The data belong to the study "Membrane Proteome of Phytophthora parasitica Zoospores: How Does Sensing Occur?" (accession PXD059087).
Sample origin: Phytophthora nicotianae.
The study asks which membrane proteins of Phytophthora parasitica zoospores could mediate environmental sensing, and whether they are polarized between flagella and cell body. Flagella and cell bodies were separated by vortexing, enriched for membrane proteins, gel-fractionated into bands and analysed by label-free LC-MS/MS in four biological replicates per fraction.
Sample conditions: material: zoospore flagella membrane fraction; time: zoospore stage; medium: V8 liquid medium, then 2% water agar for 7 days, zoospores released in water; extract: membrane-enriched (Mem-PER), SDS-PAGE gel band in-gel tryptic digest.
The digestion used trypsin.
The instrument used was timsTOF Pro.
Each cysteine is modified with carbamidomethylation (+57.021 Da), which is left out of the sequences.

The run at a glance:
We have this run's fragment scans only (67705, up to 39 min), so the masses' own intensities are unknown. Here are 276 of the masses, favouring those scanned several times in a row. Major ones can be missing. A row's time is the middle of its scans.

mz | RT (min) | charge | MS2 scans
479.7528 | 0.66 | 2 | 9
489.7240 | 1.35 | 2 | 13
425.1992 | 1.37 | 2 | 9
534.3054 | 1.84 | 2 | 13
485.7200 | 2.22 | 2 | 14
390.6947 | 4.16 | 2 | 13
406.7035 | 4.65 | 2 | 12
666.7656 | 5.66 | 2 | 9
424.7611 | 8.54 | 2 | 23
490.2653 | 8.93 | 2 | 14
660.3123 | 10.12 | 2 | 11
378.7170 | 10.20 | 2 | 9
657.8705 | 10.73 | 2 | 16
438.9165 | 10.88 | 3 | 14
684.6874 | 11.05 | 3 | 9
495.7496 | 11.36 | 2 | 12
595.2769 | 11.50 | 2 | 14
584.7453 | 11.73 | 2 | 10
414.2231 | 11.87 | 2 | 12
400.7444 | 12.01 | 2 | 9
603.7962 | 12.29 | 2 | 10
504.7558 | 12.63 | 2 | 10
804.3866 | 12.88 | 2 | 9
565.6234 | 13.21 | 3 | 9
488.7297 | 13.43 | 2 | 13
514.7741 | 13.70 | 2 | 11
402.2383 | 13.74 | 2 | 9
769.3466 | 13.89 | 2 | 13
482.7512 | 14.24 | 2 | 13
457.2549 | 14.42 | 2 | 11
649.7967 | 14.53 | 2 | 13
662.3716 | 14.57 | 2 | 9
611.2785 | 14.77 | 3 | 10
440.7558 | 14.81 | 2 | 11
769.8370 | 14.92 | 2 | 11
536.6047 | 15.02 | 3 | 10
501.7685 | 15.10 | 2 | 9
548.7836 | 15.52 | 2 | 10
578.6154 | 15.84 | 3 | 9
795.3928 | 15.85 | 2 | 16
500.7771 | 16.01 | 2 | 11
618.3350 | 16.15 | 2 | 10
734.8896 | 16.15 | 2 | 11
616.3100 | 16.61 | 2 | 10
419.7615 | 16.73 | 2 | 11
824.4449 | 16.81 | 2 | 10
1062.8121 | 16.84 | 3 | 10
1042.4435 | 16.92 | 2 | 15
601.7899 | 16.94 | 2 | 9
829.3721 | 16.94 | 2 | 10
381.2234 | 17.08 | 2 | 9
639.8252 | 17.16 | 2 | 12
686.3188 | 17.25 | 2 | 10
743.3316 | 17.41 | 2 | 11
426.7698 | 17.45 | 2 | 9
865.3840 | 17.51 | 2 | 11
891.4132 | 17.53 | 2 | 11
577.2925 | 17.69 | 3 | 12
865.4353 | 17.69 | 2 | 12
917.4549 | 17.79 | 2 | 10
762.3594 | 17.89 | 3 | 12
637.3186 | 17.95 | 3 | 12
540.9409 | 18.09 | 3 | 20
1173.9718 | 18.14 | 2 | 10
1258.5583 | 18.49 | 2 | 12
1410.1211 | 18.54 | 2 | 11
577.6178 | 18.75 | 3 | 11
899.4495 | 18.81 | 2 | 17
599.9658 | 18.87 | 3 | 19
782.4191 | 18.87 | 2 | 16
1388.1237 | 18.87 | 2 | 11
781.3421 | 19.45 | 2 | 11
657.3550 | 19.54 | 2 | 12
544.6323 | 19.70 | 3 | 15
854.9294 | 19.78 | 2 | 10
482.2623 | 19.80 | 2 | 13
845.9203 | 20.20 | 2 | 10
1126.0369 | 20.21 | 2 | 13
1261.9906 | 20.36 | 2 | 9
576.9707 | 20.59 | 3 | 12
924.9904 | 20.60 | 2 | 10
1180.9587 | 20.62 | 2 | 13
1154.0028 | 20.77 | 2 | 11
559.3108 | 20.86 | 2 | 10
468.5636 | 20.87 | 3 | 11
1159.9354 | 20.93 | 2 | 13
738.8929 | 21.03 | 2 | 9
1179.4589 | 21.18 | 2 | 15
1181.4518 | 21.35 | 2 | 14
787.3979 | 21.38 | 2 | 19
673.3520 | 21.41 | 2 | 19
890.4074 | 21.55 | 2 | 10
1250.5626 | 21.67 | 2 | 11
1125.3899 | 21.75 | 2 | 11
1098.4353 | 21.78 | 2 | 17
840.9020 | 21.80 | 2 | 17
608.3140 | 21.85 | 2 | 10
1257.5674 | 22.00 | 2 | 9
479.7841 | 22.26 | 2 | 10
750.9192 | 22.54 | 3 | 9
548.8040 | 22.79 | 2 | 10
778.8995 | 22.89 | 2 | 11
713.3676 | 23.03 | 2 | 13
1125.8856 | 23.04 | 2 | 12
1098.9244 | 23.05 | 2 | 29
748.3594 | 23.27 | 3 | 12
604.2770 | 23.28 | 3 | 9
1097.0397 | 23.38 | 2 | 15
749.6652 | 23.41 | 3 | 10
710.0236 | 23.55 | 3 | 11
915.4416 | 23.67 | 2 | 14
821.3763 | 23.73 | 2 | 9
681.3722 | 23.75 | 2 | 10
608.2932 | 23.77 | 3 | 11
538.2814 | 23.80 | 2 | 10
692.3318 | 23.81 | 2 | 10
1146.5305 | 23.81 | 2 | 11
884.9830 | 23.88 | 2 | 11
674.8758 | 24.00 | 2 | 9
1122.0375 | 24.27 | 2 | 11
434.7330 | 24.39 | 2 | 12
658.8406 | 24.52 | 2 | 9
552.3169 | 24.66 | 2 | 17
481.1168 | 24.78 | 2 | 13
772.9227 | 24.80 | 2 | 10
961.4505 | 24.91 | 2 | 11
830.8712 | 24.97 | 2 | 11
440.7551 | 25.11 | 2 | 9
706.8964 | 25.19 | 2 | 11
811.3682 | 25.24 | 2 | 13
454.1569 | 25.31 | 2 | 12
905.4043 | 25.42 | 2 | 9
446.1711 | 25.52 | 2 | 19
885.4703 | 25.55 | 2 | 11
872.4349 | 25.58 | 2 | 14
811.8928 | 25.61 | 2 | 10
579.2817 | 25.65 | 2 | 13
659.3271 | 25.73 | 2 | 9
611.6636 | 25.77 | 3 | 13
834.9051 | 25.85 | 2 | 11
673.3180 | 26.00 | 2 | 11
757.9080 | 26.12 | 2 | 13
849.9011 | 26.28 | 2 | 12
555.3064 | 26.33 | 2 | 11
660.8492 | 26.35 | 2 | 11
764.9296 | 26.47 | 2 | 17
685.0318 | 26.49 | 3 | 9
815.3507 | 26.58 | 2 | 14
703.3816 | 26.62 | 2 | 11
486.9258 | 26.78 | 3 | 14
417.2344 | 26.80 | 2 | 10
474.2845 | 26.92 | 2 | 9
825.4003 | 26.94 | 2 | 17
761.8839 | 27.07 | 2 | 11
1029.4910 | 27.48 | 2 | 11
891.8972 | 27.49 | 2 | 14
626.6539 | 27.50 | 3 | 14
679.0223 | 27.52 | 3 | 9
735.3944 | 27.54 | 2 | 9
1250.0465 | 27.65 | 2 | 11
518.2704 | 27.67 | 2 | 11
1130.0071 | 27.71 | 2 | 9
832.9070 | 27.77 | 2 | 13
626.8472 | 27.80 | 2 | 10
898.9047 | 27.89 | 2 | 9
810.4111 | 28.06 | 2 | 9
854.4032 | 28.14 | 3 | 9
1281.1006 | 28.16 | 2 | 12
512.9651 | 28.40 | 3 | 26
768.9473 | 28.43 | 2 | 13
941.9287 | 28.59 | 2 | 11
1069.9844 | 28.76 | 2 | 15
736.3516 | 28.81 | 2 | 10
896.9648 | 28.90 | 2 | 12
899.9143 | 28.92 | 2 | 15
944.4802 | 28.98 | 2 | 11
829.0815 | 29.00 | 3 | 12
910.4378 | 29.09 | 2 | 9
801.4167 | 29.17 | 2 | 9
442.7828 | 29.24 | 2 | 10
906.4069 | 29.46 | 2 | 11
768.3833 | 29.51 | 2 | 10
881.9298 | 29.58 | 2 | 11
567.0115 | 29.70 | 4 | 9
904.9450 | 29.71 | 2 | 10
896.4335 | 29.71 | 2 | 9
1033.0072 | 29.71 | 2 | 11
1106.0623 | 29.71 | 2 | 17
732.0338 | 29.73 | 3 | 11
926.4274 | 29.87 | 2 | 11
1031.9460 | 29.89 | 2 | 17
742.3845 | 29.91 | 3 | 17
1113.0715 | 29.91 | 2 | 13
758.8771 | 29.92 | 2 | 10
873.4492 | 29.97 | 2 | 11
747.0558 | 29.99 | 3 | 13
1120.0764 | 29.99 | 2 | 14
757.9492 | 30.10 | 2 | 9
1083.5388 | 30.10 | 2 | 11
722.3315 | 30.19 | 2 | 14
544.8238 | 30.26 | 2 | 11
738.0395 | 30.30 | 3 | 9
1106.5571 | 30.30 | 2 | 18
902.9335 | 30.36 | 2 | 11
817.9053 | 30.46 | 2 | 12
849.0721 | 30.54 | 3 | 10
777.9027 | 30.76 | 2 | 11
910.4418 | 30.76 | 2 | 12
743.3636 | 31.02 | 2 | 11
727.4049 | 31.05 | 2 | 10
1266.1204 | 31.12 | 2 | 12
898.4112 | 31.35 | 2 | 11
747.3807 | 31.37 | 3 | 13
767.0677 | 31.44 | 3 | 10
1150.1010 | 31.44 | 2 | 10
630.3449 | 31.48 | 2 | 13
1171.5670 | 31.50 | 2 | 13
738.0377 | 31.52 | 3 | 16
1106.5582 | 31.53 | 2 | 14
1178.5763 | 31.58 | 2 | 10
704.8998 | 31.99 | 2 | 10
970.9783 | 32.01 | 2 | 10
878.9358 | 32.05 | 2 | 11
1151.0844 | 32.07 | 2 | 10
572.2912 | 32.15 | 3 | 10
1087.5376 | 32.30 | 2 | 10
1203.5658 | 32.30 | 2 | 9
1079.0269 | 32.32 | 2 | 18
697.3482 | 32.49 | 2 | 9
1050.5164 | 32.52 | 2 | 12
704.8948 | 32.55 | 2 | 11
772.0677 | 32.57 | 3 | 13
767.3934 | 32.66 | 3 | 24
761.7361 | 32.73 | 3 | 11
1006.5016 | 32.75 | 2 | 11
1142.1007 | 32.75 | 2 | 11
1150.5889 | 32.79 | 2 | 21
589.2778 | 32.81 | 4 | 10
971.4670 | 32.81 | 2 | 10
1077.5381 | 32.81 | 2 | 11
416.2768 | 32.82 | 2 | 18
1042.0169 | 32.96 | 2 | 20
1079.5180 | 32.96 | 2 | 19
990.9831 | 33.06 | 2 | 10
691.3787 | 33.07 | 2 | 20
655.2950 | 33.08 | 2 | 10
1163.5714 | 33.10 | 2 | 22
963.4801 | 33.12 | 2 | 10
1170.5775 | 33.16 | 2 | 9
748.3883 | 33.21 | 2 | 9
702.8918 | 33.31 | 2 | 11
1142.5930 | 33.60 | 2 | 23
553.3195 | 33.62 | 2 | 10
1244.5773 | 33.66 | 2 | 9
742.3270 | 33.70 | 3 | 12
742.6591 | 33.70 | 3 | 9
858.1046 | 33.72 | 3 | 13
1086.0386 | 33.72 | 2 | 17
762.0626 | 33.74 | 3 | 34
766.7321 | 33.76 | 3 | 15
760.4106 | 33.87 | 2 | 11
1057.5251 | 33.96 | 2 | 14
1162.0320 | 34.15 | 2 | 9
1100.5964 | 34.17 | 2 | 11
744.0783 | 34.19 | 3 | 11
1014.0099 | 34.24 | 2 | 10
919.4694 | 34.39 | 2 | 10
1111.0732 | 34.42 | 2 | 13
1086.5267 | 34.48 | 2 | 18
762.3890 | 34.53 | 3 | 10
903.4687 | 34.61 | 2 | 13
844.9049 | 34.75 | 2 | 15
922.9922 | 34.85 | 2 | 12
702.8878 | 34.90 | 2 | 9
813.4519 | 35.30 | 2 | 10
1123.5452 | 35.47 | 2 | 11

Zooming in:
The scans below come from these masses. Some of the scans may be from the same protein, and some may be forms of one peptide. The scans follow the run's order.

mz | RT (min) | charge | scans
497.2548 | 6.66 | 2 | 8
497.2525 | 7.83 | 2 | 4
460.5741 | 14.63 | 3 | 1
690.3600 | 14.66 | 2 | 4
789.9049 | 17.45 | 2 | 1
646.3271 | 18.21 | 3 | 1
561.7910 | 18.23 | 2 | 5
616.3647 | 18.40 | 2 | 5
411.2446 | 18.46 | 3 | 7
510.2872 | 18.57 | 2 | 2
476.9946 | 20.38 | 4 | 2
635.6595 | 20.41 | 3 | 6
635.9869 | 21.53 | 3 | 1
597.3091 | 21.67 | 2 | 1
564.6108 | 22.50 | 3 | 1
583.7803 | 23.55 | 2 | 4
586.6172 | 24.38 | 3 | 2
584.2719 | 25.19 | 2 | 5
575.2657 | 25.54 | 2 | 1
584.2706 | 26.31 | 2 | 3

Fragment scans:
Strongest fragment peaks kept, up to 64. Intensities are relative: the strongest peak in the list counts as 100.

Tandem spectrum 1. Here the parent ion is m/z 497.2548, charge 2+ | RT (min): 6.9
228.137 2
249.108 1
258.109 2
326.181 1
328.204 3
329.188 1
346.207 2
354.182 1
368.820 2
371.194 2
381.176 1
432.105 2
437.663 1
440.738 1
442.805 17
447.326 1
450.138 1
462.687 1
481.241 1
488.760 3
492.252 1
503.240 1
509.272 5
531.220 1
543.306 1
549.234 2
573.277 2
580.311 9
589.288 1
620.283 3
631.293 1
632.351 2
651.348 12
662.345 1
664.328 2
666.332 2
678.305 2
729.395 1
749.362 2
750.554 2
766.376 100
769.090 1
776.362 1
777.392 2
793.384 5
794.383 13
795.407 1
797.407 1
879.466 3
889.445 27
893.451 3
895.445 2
Peak identities:
346.207,y3 +QAK
509.272,y4 +Y
580.311,y5 +A
651.348,y6 +A
326.181,y6++
766.376,y7 +D
879.466,y8 +I
228.137,b2 +NI
776.362,b7
329.188,y3-NH3
492.252,y4-NH3
258.109,internal DAA
371.194,internal IDAA
Possible sequences: {"NIDAAYQAK": 0.99}

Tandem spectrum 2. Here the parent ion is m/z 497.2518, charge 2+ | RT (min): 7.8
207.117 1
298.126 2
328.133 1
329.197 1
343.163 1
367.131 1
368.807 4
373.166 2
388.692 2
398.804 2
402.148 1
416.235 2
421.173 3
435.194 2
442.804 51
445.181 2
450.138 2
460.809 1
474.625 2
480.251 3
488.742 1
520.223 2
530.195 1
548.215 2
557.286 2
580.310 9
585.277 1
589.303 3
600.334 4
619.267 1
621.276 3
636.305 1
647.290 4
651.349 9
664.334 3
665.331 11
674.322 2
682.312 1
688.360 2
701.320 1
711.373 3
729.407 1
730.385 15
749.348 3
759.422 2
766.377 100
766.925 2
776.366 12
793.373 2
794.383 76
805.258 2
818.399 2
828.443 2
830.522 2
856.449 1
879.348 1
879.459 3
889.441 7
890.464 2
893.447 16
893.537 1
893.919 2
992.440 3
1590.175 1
The same precursor as scan 1. Recurring here: that scan's b7, y5, y6, y7 and y8.
Peak identities:
580.310,y5
651.349,y6 +A
766.377,y7 +D
879.459,y8 +I
343.163,b3 +NID
776.366,b7
749.348,y7-NH3
488.742,precursor-NH3++
421.173,internal DAAY
Possible sequences: {"NIDAAYQAK": 0.98}

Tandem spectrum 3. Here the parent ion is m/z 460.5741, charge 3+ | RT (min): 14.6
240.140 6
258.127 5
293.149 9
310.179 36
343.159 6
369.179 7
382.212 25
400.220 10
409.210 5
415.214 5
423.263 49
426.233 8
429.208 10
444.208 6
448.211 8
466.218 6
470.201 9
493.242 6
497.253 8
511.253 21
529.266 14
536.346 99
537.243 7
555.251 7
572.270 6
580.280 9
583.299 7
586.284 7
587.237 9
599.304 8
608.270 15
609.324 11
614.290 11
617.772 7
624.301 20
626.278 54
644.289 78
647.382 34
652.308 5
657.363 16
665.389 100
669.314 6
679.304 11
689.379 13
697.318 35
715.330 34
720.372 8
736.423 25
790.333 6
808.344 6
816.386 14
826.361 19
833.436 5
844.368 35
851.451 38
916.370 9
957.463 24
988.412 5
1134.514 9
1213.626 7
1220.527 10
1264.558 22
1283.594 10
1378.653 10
Peak identities:
310.179,y2 +YK
423.263,y3 +I
536.346,y4 +L
665.389,y5 +E
736.423,y6 +A
851.451,y7 +D
426.233,y7++
400.220,b4
529.266,b5 +E
644.289,b6 +D
715.330,b7 +A
844.368,b8 +E
957.463,b9 +L
293.149,y2-NH3
647.382,y5-H2O
833.436,y7-H2O
382.212,b4-H2O
511.253,b5-H2O
626.278,b6-H2O
697.318,b7-H2O
826.361,b8-H2O
Possible sequences: {"EKAAEDAELIYK": 0.99}

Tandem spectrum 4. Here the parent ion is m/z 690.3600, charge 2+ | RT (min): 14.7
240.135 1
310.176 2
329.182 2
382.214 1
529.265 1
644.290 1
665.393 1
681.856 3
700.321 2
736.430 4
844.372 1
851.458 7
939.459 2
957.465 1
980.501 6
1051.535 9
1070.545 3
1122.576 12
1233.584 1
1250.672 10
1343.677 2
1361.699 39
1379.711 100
The same neutral mass as scan 3, at another charge and at about the same time. The peaks in common include scan 3's b5, b6, b8, b9, y2, y5, y6 and y7.
Peak identities:
310.176,y2 +YK
665.393,y5 +ELI
736.430,y6 +A
851.458,y7 +D
980.501,y8 +E
1051.535,y9 +A
1122.576,y10 +A
1250.672,y11 +K
329.182,b3 +EKA
529.265,b5 +AE
644.290,b6 +D
844.372,b8 +AE
957.465,b9 +L
1070.545,b10 +I
240.135,b2-H2O
382.214,b4-H2O
939.459,b9-H2O
681.856,precursor-NH3++
1379.711,precursor
Possible sequences: {"EKAAEDAELIYK": 0.99}

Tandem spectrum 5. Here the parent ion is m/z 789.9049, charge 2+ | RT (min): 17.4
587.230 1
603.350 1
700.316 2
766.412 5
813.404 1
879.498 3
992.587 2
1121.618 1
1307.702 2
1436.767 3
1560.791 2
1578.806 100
Peak identities:
603.350,y6
766.412,y7 +Y
879.498,y8 +I
992.587,y9 +L
1121.618,y10 +E
1307.702,y12 +DA
587.230,b6
700.316,b7 +L
813.404,b8 +I
1578.806,precursor
Possible sequences: {"AAEDAELIYKAGE(+14.02)GK": 0.25, "AAEDAELIYK(+14.02)AGEGK": 0.15}
Same sequence; the site is what is uncertain.

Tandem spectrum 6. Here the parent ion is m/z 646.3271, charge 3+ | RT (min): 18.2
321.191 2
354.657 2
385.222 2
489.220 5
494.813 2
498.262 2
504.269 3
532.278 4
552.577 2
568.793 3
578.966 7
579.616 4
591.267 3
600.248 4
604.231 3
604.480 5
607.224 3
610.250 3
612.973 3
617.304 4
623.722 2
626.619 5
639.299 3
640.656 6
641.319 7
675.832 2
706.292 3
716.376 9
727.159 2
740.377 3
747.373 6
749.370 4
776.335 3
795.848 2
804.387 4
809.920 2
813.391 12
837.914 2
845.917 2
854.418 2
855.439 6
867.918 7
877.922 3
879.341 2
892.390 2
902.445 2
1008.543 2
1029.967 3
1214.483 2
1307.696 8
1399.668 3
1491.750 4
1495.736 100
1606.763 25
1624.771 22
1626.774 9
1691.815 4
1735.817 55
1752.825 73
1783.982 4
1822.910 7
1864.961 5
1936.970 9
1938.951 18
Peak identities: nothing assigned
Possible sequences: no confident match

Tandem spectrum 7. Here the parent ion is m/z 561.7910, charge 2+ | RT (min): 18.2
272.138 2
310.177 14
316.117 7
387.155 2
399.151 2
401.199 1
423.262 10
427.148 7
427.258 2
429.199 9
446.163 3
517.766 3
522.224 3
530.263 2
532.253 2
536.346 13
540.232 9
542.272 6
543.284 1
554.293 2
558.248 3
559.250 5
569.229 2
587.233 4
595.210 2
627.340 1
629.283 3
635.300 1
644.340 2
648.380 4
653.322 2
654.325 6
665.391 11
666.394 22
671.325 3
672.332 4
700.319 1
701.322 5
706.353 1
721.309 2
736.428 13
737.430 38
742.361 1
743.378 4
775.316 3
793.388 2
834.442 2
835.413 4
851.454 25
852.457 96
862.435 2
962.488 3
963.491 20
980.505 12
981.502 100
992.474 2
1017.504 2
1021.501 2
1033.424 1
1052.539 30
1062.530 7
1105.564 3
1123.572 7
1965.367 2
Compared with scan 3, this peptide measures about 257.13 Da lighter. The peaks in common include that scan's y2, y3, y4, y5, y6 and y7. Moved by the same mass: that scan's b6 to 387.155 (b4 here), b8 to 587.233 (b6 here), b9 to 700.319 (b7 here).
Peak identities:
310.177,y2 +YK
423.262,y3 +I
536.346,y4 +L
665.391,y5 +E
736.428,y6 +A
851.454,y7 +D
980.505,y8 +E
387.155,b4
587.233,b6 +AE
700.319,b7 +L
962.488,y8-H2O
Possible sequences: {"AAEDAELIYK": 0.99}

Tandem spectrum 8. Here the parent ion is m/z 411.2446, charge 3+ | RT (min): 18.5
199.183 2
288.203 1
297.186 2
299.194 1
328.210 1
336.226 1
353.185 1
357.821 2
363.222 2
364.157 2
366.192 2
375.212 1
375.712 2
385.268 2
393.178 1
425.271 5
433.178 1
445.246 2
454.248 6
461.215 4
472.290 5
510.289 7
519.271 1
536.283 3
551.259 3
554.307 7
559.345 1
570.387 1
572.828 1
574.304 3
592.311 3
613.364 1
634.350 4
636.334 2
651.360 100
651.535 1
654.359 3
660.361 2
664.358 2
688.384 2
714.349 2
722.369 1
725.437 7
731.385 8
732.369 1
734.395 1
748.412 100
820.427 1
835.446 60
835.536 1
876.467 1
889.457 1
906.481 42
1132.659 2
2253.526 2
Peak identities:
288.203,y2 +LR
554.307,y4 +EH
651.360,y5 +P
748.412,y6 +P
835.446,y7 +S
906.481,y8 +A
510.289,y9++ +L
1132.659,y10 +L
731.385,y6-NH3
366.192,y6-NH3++
889.457,y8-NH3
353.185,internal ASPP
461.215,internal PPEH
574.304,internal PPEHL
Possible sequences: {"VLLASPPEHLR": 0.99}

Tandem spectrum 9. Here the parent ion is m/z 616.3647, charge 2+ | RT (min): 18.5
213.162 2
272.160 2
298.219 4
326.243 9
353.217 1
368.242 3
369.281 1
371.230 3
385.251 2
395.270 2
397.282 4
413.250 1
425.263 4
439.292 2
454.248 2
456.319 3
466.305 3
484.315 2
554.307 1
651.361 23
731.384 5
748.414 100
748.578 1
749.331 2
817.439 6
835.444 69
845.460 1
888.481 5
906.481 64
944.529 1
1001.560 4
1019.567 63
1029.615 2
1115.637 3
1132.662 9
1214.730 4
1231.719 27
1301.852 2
Same neutral mass as scan 8, in a different charge state and at about the same time. Recurring here: that scan's y4, y5, y6, y7, y8 and y10.
Peak identities:
425.263,y3 +HLR
554.307,y4 +E
651.361,y5 +P
748.414,y6 +P
835.444,y7 +S
906.481,y8 +A
1019.567,y9 +L
1132.662,y10 +L
213.162,b2 +VL
326.243,b3 +L
397.282,b4 +A
484.315,b5 +S
944.529,b9
731.384,y6-NH3
817.439,y7-H2O
888.481,y8-H2O
1001.560,y9-H2O
1115.637,y10-NH3
466.305,b5-H2O
456.319,a5
1231.719,precursor
272.160,internal LAS
Possible sequences: {"VLLASPPEHLR": 0.99}

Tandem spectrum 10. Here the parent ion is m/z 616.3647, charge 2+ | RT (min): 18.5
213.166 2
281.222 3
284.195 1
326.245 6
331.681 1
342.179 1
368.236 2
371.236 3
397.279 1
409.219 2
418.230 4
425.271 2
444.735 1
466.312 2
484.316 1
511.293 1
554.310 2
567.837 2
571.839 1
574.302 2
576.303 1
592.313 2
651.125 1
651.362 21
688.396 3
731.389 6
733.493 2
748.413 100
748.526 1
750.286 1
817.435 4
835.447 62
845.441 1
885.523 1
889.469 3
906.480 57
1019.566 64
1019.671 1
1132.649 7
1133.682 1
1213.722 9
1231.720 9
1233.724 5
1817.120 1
The same precursor as scan 9 and at about the same time. Recurring here: scan 9's b5, y4, y5, y6, y7, y8, y9 and y10.
Peak identities:
554.310,y4
651.362,y5 +P
748.413,y6 +P
835.447,y7 +S
418.230,y7++
906.480,y8 +A
1019.566,y9 +L
1132.649,y10 +L
326.245,b3 +VLL
397.279,b4 +A
484.316,b5 +S
731.389,y6-NH3
817.435,y7-H2O
409.219,y7-H2O++
889.469,y8-NH3
444.735,y8-H2O++
1231.720,precursor
574.302,internal PPEHL
Possible sequences: {"VLLASPPEHLR": 0.99}

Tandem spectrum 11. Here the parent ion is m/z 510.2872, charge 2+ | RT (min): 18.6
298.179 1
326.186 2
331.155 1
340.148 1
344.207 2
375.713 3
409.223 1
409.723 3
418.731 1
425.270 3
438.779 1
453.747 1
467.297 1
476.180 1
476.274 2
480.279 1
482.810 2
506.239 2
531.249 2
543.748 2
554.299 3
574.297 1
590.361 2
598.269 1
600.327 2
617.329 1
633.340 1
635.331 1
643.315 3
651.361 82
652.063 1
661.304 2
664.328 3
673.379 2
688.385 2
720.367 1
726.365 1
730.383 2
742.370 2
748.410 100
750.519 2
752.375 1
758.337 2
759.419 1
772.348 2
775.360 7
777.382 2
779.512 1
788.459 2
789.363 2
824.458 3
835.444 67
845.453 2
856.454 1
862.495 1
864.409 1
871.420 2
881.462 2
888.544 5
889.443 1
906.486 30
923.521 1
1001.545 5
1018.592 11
Relative to scan 8, this peptide measures about 212.15 Da lighter. Recurring here: that scan's y4, y5, y6, y7 and y8.
Peak identities:
425.270,y3 +HLR
554.299,y4 +E
651.361,y5 +P
326.186,y5++
748.410,y6 +P
835.444,y7 +S
906.486,y8 +A
453.747,y8++
845.453,b8
633.340,y5-H2O
409.223,y7-H2O++
889.443,y8-NH3
Possible sequences: {"LASPPEHLR": 0.99}

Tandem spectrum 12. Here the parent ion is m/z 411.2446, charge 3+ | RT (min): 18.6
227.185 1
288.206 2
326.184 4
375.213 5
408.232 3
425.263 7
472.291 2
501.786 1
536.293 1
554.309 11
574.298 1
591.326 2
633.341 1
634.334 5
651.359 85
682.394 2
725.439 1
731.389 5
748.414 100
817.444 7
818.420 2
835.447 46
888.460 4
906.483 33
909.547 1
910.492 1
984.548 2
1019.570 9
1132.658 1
Same precursor as scan 8 and at about the same time. The peaks in common include that scan's y2, y4, y5, y6, y7, y8 and y10.
Peak identities:
288.206,y2 +LR
425.263,y3 +H
554.309,y4 +E
651.359,y5 +P
326.184,y5++
748.414,y6 +P
835.447,y7 +S
906.483,y8 +A
1019.570,y9 +L
1132.658,y10 +L
408.232,y3-NH3
536.293,y4-H2O
634.334,y5-NH3
731.389,y6-NH3
817.444,y7-H2O
818.420,y7-NH3
574.298,internal PPEHL
Possible sequences: {"VLLASPPEHLR": 0.99}

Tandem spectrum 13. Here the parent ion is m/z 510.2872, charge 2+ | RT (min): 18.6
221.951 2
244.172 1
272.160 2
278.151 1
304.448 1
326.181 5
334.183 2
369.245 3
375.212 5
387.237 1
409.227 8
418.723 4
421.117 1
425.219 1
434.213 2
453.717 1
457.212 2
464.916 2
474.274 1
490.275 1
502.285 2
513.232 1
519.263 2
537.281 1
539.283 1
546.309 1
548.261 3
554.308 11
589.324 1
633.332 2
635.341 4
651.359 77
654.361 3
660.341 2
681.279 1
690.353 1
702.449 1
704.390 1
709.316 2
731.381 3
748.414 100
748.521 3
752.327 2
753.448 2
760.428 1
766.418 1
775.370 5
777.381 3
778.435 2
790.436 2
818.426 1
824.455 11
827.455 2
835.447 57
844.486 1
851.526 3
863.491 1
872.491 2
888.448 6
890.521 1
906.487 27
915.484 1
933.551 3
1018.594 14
Same precursor as scan 11 and at about the same time. Shared peaks include that scan's y4, y5, y5++, y6, y7 and y8.
Peak identities:
554.308,y4
651.359,y5 +P
326.181,y5++
748.414,y6 +P
835.447,y7 +S
906.487,y8 +A
272.160,b3 +LAS
537.281,y4-NH3
731.381,y6-NH3
818.426,y7-NH3
409.227,y7-H2O++
827.455,b8-H2O
Possible sequences: {"LASPPEHLR": 0.99}

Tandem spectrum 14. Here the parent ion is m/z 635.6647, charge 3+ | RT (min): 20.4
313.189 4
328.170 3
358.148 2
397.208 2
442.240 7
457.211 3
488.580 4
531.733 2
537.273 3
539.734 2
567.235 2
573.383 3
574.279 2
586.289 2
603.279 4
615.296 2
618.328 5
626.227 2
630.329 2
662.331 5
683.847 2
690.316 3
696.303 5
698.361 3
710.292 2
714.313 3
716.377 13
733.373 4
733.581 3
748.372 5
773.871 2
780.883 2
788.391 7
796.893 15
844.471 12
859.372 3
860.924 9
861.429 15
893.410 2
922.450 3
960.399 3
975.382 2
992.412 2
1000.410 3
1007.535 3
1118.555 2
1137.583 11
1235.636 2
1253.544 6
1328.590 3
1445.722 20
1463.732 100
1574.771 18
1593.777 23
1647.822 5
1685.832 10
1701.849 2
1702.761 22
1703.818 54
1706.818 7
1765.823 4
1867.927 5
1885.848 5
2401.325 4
Peak identities:
716.377,y6
844.471,y7 +K
1007.535,y8 +Y
1235.636,y10 +VE
618.328,y10++
683.847,y11++ +M
1463.732,y12 +P
796.893,y13++ +E
860.924,y14++ +Q
313.189,b3 +ALQ
698.361,y6-H2O
1118.555,y9-H2O
1445.722,y12-H2O
1574.771,y13-H2O
788.391,y13-NH3++
1703.818,y14-NH3
586.289,b10-H2O++
328.170,internal PMV
457.211,internal EPMV
748.372,internal PMVEYK
861.429,y14++ isotope
Possible sequences: {"ALQEPMVEYKPSFHTK": 0.99}

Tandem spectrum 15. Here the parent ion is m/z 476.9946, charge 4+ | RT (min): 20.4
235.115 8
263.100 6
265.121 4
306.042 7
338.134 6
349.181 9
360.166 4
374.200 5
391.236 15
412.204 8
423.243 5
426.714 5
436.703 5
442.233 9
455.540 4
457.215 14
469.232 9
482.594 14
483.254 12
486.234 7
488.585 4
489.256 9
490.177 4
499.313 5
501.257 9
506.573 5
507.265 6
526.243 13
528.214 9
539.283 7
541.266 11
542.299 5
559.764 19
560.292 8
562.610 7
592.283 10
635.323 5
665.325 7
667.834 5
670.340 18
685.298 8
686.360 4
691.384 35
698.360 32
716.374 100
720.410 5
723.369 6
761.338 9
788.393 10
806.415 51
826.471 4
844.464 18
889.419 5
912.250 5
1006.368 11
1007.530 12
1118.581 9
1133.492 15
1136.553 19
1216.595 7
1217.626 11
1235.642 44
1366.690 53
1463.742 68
The same neutral mass as scan 14, in a different charge state and at about the same time. Shared peaks include that scan's y6, y7, y8, y10 and y12.
Peak identities:
716.374,y6
844.464,y7 +K
1007.530,y8 +Y
1235.642,y10 +VE
1366.690,y11 +M
1463.742,y12 +P
488.585,y12+++
442.233,b4
539.283,b5 +P
698.360,y6-H2O
826.471,y7-H2O
1118.581,y9-H2O
1217.626,y10-H2O
723.369,y12-H2O++
788.393,y13-NH3++
635.323,b11-NH3++
457.215,internal EPMV
Possible sequences: {"ALQEPMVEYKPSFHTK": 0.90}

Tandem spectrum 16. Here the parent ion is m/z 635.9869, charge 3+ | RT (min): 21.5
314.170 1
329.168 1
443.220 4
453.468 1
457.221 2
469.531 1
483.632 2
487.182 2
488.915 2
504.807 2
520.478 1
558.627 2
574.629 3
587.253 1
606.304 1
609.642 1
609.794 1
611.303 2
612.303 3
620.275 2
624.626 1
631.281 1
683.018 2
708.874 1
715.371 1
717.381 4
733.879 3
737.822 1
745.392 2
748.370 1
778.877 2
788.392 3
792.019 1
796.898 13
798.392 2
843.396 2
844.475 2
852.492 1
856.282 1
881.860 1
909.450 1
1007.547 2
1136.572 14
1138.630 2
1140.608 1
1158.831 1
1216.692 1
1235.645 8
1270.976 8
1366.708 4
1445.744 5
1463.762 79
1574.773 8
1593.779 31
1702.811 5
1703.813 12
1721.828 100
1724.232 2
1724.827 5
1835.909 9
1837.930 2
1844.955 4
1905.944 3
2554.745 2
Compared with scan 14, the neutral mass is about 0.97 Da heavier. Recurring here: scan 14's y7, y8, y10, y12 and y13++.
Peak identities:
844.475,y7
1007.547,y8 +Y
1136.572,y9 +E
1235.645,y10 +V
1366.708,y11 +M
1463.762,y12 +P
796.898,y13++ +E
1721.828,y14 +Q(+0.98)
314.170,b3 +ALQ(+0.98)
443.220,b4 +E
1445.744,y12-H2O
1574.773,y13-H2O
788.392,y13-NH3++
1703.813,y14-H2O
909.450,y15-NH3++
620.275,internal PMVEY
Possible sequences: {"ALQ(+0.98)EPMVEYKPSFHTK": 0.90}

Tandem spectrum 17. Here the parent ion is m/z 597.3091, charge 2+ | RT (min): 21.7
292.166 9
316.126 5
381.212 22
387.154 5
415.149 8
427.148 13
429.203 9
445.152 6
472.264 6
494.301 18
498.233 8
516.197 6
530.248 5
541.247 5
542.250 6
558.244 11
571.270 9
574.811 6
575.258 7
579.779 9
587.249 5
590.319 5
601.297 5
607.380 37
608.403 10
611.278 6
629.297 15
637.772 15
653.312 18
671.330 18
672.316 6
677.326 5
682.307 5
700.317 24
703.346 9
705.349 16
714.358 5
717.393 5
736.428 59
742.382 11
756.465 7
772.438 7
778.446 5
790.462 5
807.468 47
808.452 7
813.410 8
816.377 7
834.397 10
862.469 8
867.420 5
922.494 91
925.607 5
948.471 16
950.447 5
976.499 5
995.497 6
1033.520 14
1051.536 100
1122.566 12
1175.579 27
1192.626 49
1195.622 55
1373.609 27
Compared with scan 7, this peptide measures about 71.04 Da heavier. Recurring here: that scan's b4 and b7. Moved by the same mass: scan 7's y2 to 381.212 (y3 here), y3 to 494.301 (y4 here), y4 to 607.380 (y5 here), y5 to 736.428 (y6 here), y6 to 807.468 (y7 here).
Peak identities:
381.212,y3 +YKA
494.301,y4 +I
607.380,y5 +L
736.428,y6 +E
807.468,y7 +A
922.494,y8 +D
1051.536,y9 +E
1122.566,y10 +A
387.154,b4
700.317,b7 +AEL
813.410,b8 +I
1033.520,y9-H2O
682.307,b7-H2O
292.166,internal YK
429.203,internal DAEL
Possible sequences: {"AAEDAELIYKA": 0.99}

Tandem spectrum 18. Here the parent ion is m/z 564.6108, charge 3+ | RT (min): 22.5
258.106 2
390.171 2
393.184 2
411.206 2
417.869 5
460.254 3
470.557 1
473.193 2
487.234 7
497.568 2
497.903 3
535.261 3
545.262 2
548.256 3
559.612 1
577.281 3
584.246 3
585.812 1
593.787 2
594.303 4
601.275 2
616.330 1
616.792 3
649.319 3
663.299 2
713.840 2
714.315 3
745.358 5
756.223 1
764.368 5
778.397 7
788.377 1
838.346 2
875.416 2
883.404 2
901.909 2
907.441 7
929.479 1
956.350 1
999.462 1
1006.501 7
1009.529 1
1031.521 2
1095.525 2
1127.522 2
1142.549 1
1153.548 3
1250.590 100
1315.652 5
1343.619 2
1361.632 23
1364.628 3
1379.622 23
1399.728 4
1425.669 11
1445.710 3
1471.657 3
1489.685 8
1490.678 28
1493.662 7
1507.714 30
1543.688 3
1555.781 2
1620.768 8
Peak identities:
390.171,y3 +SFH
487.234,y4 +P
778.397,y6 +YK
907.441,y7 +E
1006.501,y8 +V
1153.548,y9 +M(+15.99)
577.281,y9++
1250.590,y10 +P
1379.622,y11 +E
1507.714,y12 +Q
1620.768,y13 +L
616.792,y10-H2O++
1361.632,y11-H2O
1489.685,y12-H2O
1490.678,y12-NH3
745.358,y12-H2O++
594.303,b10-H2O++
764.368,internal PM(+15.99)VEYK
Possible sequences: {"ALQEPM(+15.99)VEYKPSFH": 0.99}

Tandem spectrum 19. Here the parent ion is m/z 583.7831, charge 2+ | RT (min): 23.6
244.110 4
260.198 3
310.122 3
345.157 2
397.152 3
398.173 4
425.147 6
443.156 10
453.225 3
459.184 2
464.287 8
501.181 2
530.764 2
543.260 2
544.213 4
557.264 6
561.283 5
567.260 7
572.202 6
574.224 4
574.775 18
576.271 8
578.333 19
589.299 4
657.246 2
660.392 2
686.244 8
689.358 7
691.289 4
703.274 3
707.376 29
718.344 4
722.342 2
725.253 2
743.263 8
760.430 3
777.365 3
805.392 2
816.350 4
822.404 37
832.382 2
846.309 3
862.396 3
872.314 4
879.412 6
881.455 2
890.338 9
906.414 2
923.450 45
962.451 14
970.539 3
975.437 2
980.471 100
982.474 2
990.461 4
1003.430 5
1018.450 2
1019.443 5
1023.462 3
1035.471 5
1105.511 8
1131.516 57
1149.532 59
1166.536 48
Peak identities:
260.198,y2 +IK
464.287,y4 +GF
578.333,y5 +N
707.376,y6 +E
822.404,y7 +D
923.450,y8 +T
980.471,y9 +G
244.110,b2 +WG
345.157,b3 +T
703.274,b6 +DEN
453.225,y8-H2O++
686.244,b6-NH3
743.263,b7-NH3
890.338,b8-NH3
574.775,precursor-H2O++
Possible sequences: {"WGTDENGFIK": 0.99}

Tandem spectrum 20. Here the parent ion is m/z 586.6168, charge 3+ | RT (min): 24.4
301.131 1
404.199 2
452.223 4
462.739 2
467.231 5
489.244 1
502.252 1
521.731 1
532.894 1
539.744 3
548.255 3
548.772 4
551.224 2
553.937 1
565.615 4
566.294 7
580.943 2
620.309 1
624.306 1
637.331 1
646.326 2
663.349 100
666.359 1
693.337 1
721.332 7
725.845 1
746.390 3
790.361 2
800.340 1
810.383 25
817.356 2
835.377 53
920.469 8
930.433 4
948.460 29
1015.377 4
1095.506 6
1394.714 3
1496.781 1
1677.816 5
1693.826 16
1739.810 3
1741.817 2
Peak identities:
467.231,y3 +YER
566.294,y4 +V
663.349,y5 +P
810.383,y6 +M(+15.99)
301.131,b2 +YH
551.224,b4 +SY
721.332,b6 +LG
835.377,b7 +N
948.460,b8 +I
1095.506,b9 +M(+15.99)
548.255,b9++
646.326,y5-NH3
746.390,y6-CH4SO
817.356,b7-H2O
539.744,b9-NH3++
693.337,a6
920.469,a8
580.943,precursor-NH3+++
Possible sequences: {"YHSYLGNIM(+15.99)PVYER": 0.99}

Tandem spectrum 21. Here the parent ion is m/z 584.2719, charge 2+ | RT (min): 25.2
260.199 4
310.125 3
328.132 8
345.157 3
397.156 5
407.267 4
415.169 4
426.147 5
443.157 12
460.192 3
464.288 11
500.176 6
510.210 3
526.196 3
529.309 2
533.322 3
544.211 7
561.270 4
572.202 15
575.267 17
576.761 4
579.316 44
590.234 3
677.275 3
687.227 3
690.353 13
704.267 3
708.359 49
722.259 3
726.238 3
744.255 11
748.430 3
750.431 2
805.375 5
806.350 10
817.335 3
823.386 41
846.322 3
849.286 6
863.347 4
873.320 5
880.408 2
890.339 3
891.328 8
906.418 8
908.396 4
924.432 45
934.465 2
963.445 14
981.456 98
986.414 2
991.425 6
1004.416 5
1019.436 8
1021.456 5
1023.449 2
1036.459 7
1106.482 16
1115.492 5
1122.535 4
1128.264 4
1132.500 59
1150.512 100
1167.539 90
Compared with scan 19, the neutral mass is about 0.98 Da heavier. Recurring here: that scan's b3, y2 and y4. Moved by the same mass: scan 19's y5 to 579.316, y6 to 708.359, y7 to 823.386, y8 to 924.432, y9 to 981.456.
Peak identities:
260.199,y2 +IK
407.267,y3 +F
464.288,y4 +G
579.316,y5 +N(+0.98)
708.359,y6 +E
823.386,y7 +D
924.432,y8 +T
981.456,y9 +G
345.157,b3 +WGT
690.353,y6-H2O
805.375,y7-H2O
906.418,y8-H2O
963.445,y9-H2O
687.227,b6-NH3
744.255,b7-NH3
890.339,b8-H2O
575.267,precursor-H2O++
1167.539,precursor
Possible sequences: {"WGTDEN(+0.98)GFIK": 0.99}

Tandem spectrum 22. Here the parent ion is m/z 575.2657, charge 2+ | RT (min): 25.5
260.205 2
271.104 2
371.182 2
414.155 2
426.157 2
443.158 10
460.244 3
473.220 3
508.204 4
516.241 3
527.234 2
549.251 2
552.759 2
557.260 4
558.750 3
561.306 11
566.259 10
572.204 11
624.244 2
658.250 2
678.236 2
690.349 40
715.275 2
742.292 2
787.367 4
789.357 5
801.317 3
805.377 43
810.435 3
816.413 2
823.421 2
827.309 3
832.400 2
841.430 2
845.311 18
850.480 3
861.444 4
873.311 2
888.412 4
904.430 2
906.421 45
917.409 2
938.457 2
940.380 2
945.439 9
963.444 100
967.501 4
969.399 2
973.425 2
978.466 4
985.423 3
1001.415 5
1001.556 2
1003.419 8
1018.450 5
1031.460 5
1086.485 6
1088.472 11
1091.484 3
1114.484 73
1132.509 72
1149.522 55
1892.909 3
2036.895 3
Peak identities: nothing assigned
Possible sequences: not identified

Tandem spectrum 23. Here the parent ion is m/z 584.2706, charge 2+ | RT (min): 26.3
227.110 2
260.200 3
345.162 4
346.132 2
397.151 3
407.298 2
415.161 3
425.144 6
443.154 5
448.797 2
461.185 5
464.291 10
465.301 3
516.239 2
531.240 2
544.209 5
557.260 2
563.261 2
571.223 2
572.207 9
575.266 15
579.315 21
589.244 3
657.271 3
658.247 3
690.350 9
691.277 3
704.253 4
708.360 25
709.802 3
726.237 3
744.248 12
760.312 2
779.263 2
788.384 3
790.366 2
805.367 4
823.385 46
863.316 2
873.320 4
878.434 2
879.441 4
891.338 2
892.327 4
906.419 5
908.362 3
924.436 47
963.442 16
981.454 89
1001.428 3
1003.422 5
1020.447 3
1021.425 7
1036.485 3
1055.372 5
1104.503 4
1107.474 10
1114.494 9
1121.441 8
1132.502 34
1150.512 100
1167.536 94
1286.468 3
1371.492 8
Same precursor as scan 21. The peaks in common include scan 21's b3, y2, y4, y5, y6, y7, y8 and y9.
Peak identities:
260.200,y2 +IK
464.291,y4 +GF
579.315,y5 +N(+0.98)
708.360,y6 +E
823.385,y7 +D
924.436,y8 +T
981.454,y9 +G
345.162,b3 +WGT
704.253,b6 +DEN(+0.98)
1021.425,b9 +GFI
690.350,y6-H2O
805.367,y7-H2O
906.419,y8-H2O
963.442,y9-H2O
571.223,b5-H2O
744.248,b7-NH3
1003.422,b9-H2O
575.266,precursor-H2O++
1167.536,precursor
Possible sequences: {"WGTDEN(+0.98)GFIK": 0.99}

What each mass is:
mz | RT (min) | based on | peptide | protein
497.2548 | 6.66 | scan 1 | NIDAAYQAK | Annexin (Annexin) Family (A0A0W8CHU2)
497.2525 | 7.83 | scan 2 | NIDAAYQAK | Annexin (Annexin) Family (A0A0W8CHU2)
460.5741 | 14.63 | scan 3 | EKAAEDAELIYK | Annexin (Annexin) Family (A0A0W8CHU2)
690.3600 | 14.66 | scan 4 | EKAAEDAELIYK | Annexin (Annexin) Family (A0A0W8CHU2)
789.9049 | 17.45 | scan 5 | AAEDAELIYKAGE(+14.02)GK (only a guess) | Annexin (Annexin) Family (A0A0W8CHU2), if the peptide is right
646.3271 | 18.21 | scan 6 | no label | -
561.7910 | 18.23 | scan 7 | AAEDAELIYK | Annexin (Annexin) Family (A0A0W8CHU2)
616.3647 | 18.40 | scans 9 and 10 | VLLASPPEHLR | Annexin (Annexin) Family (A0A0W8CHU2)
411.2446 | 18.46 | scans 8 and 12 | VLLASPPEHLR | Annexin (Annexin) Family (A0A0W8CHU2)
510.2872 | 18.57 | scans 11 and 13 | LASPPEHLR | Annexin (Annexin) Family (A0A0W8CHU2)
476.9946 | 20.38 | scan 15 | ALQEPMVEYKPSFHTK | Annexin (Annexin) Family (A0A0W8CHU2)
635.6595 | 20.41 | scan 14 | ALQEPMVEYKPSFHTK | Annexin (Annexin) Family (A0A0W8CHU2)
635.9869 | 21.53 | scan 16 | ALQ(+0.98)EPMVEYKPSFHTK | Annexin (Annexin) Family (A0A0W8CHU2)
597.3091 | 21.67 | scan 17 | AAEDAELIYKA | Annexin (Annexin) Family (A0A0W8CHU2)
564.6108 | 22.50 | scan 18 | ALQEPM(+15.99)VEYKPSFH | Annexin (Annexin) Family (A0A0W8CHU2)
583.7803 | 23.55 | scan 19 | WGTDENGFIK | Annexin (Annexin) Family (A0A0W8CHU2)
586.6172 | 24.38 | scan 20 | YHSYLGNIM(+15.99)PVYER | Annexin (Annexin) Family (A0A0W8CHU2)
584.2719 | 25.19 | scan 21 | WGTDEN(+0.98)GFIK | Annexin (Annexin) Family (A0A0W8CHU2)
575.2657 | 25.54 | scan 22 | no label | -
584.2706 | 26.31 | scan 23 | WGTDEN(+0.98)GFIK | Annexin (Annexin) Family (A0A0W8CHU2)

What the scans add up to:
- Scans 1, 2, 3, 4, 7, 8, 9, 10, 11, 12, 13, 14, 15, 16, 17, 18, 19, 20, 21 and 23: 10 peptides of Annexin (Annexin) Family (AM587_10009656, A0A0W8CHU2). These scans cover residues 163-191, 196-225 and 285-298 of its 692 residues. Scan 5 may belong here too.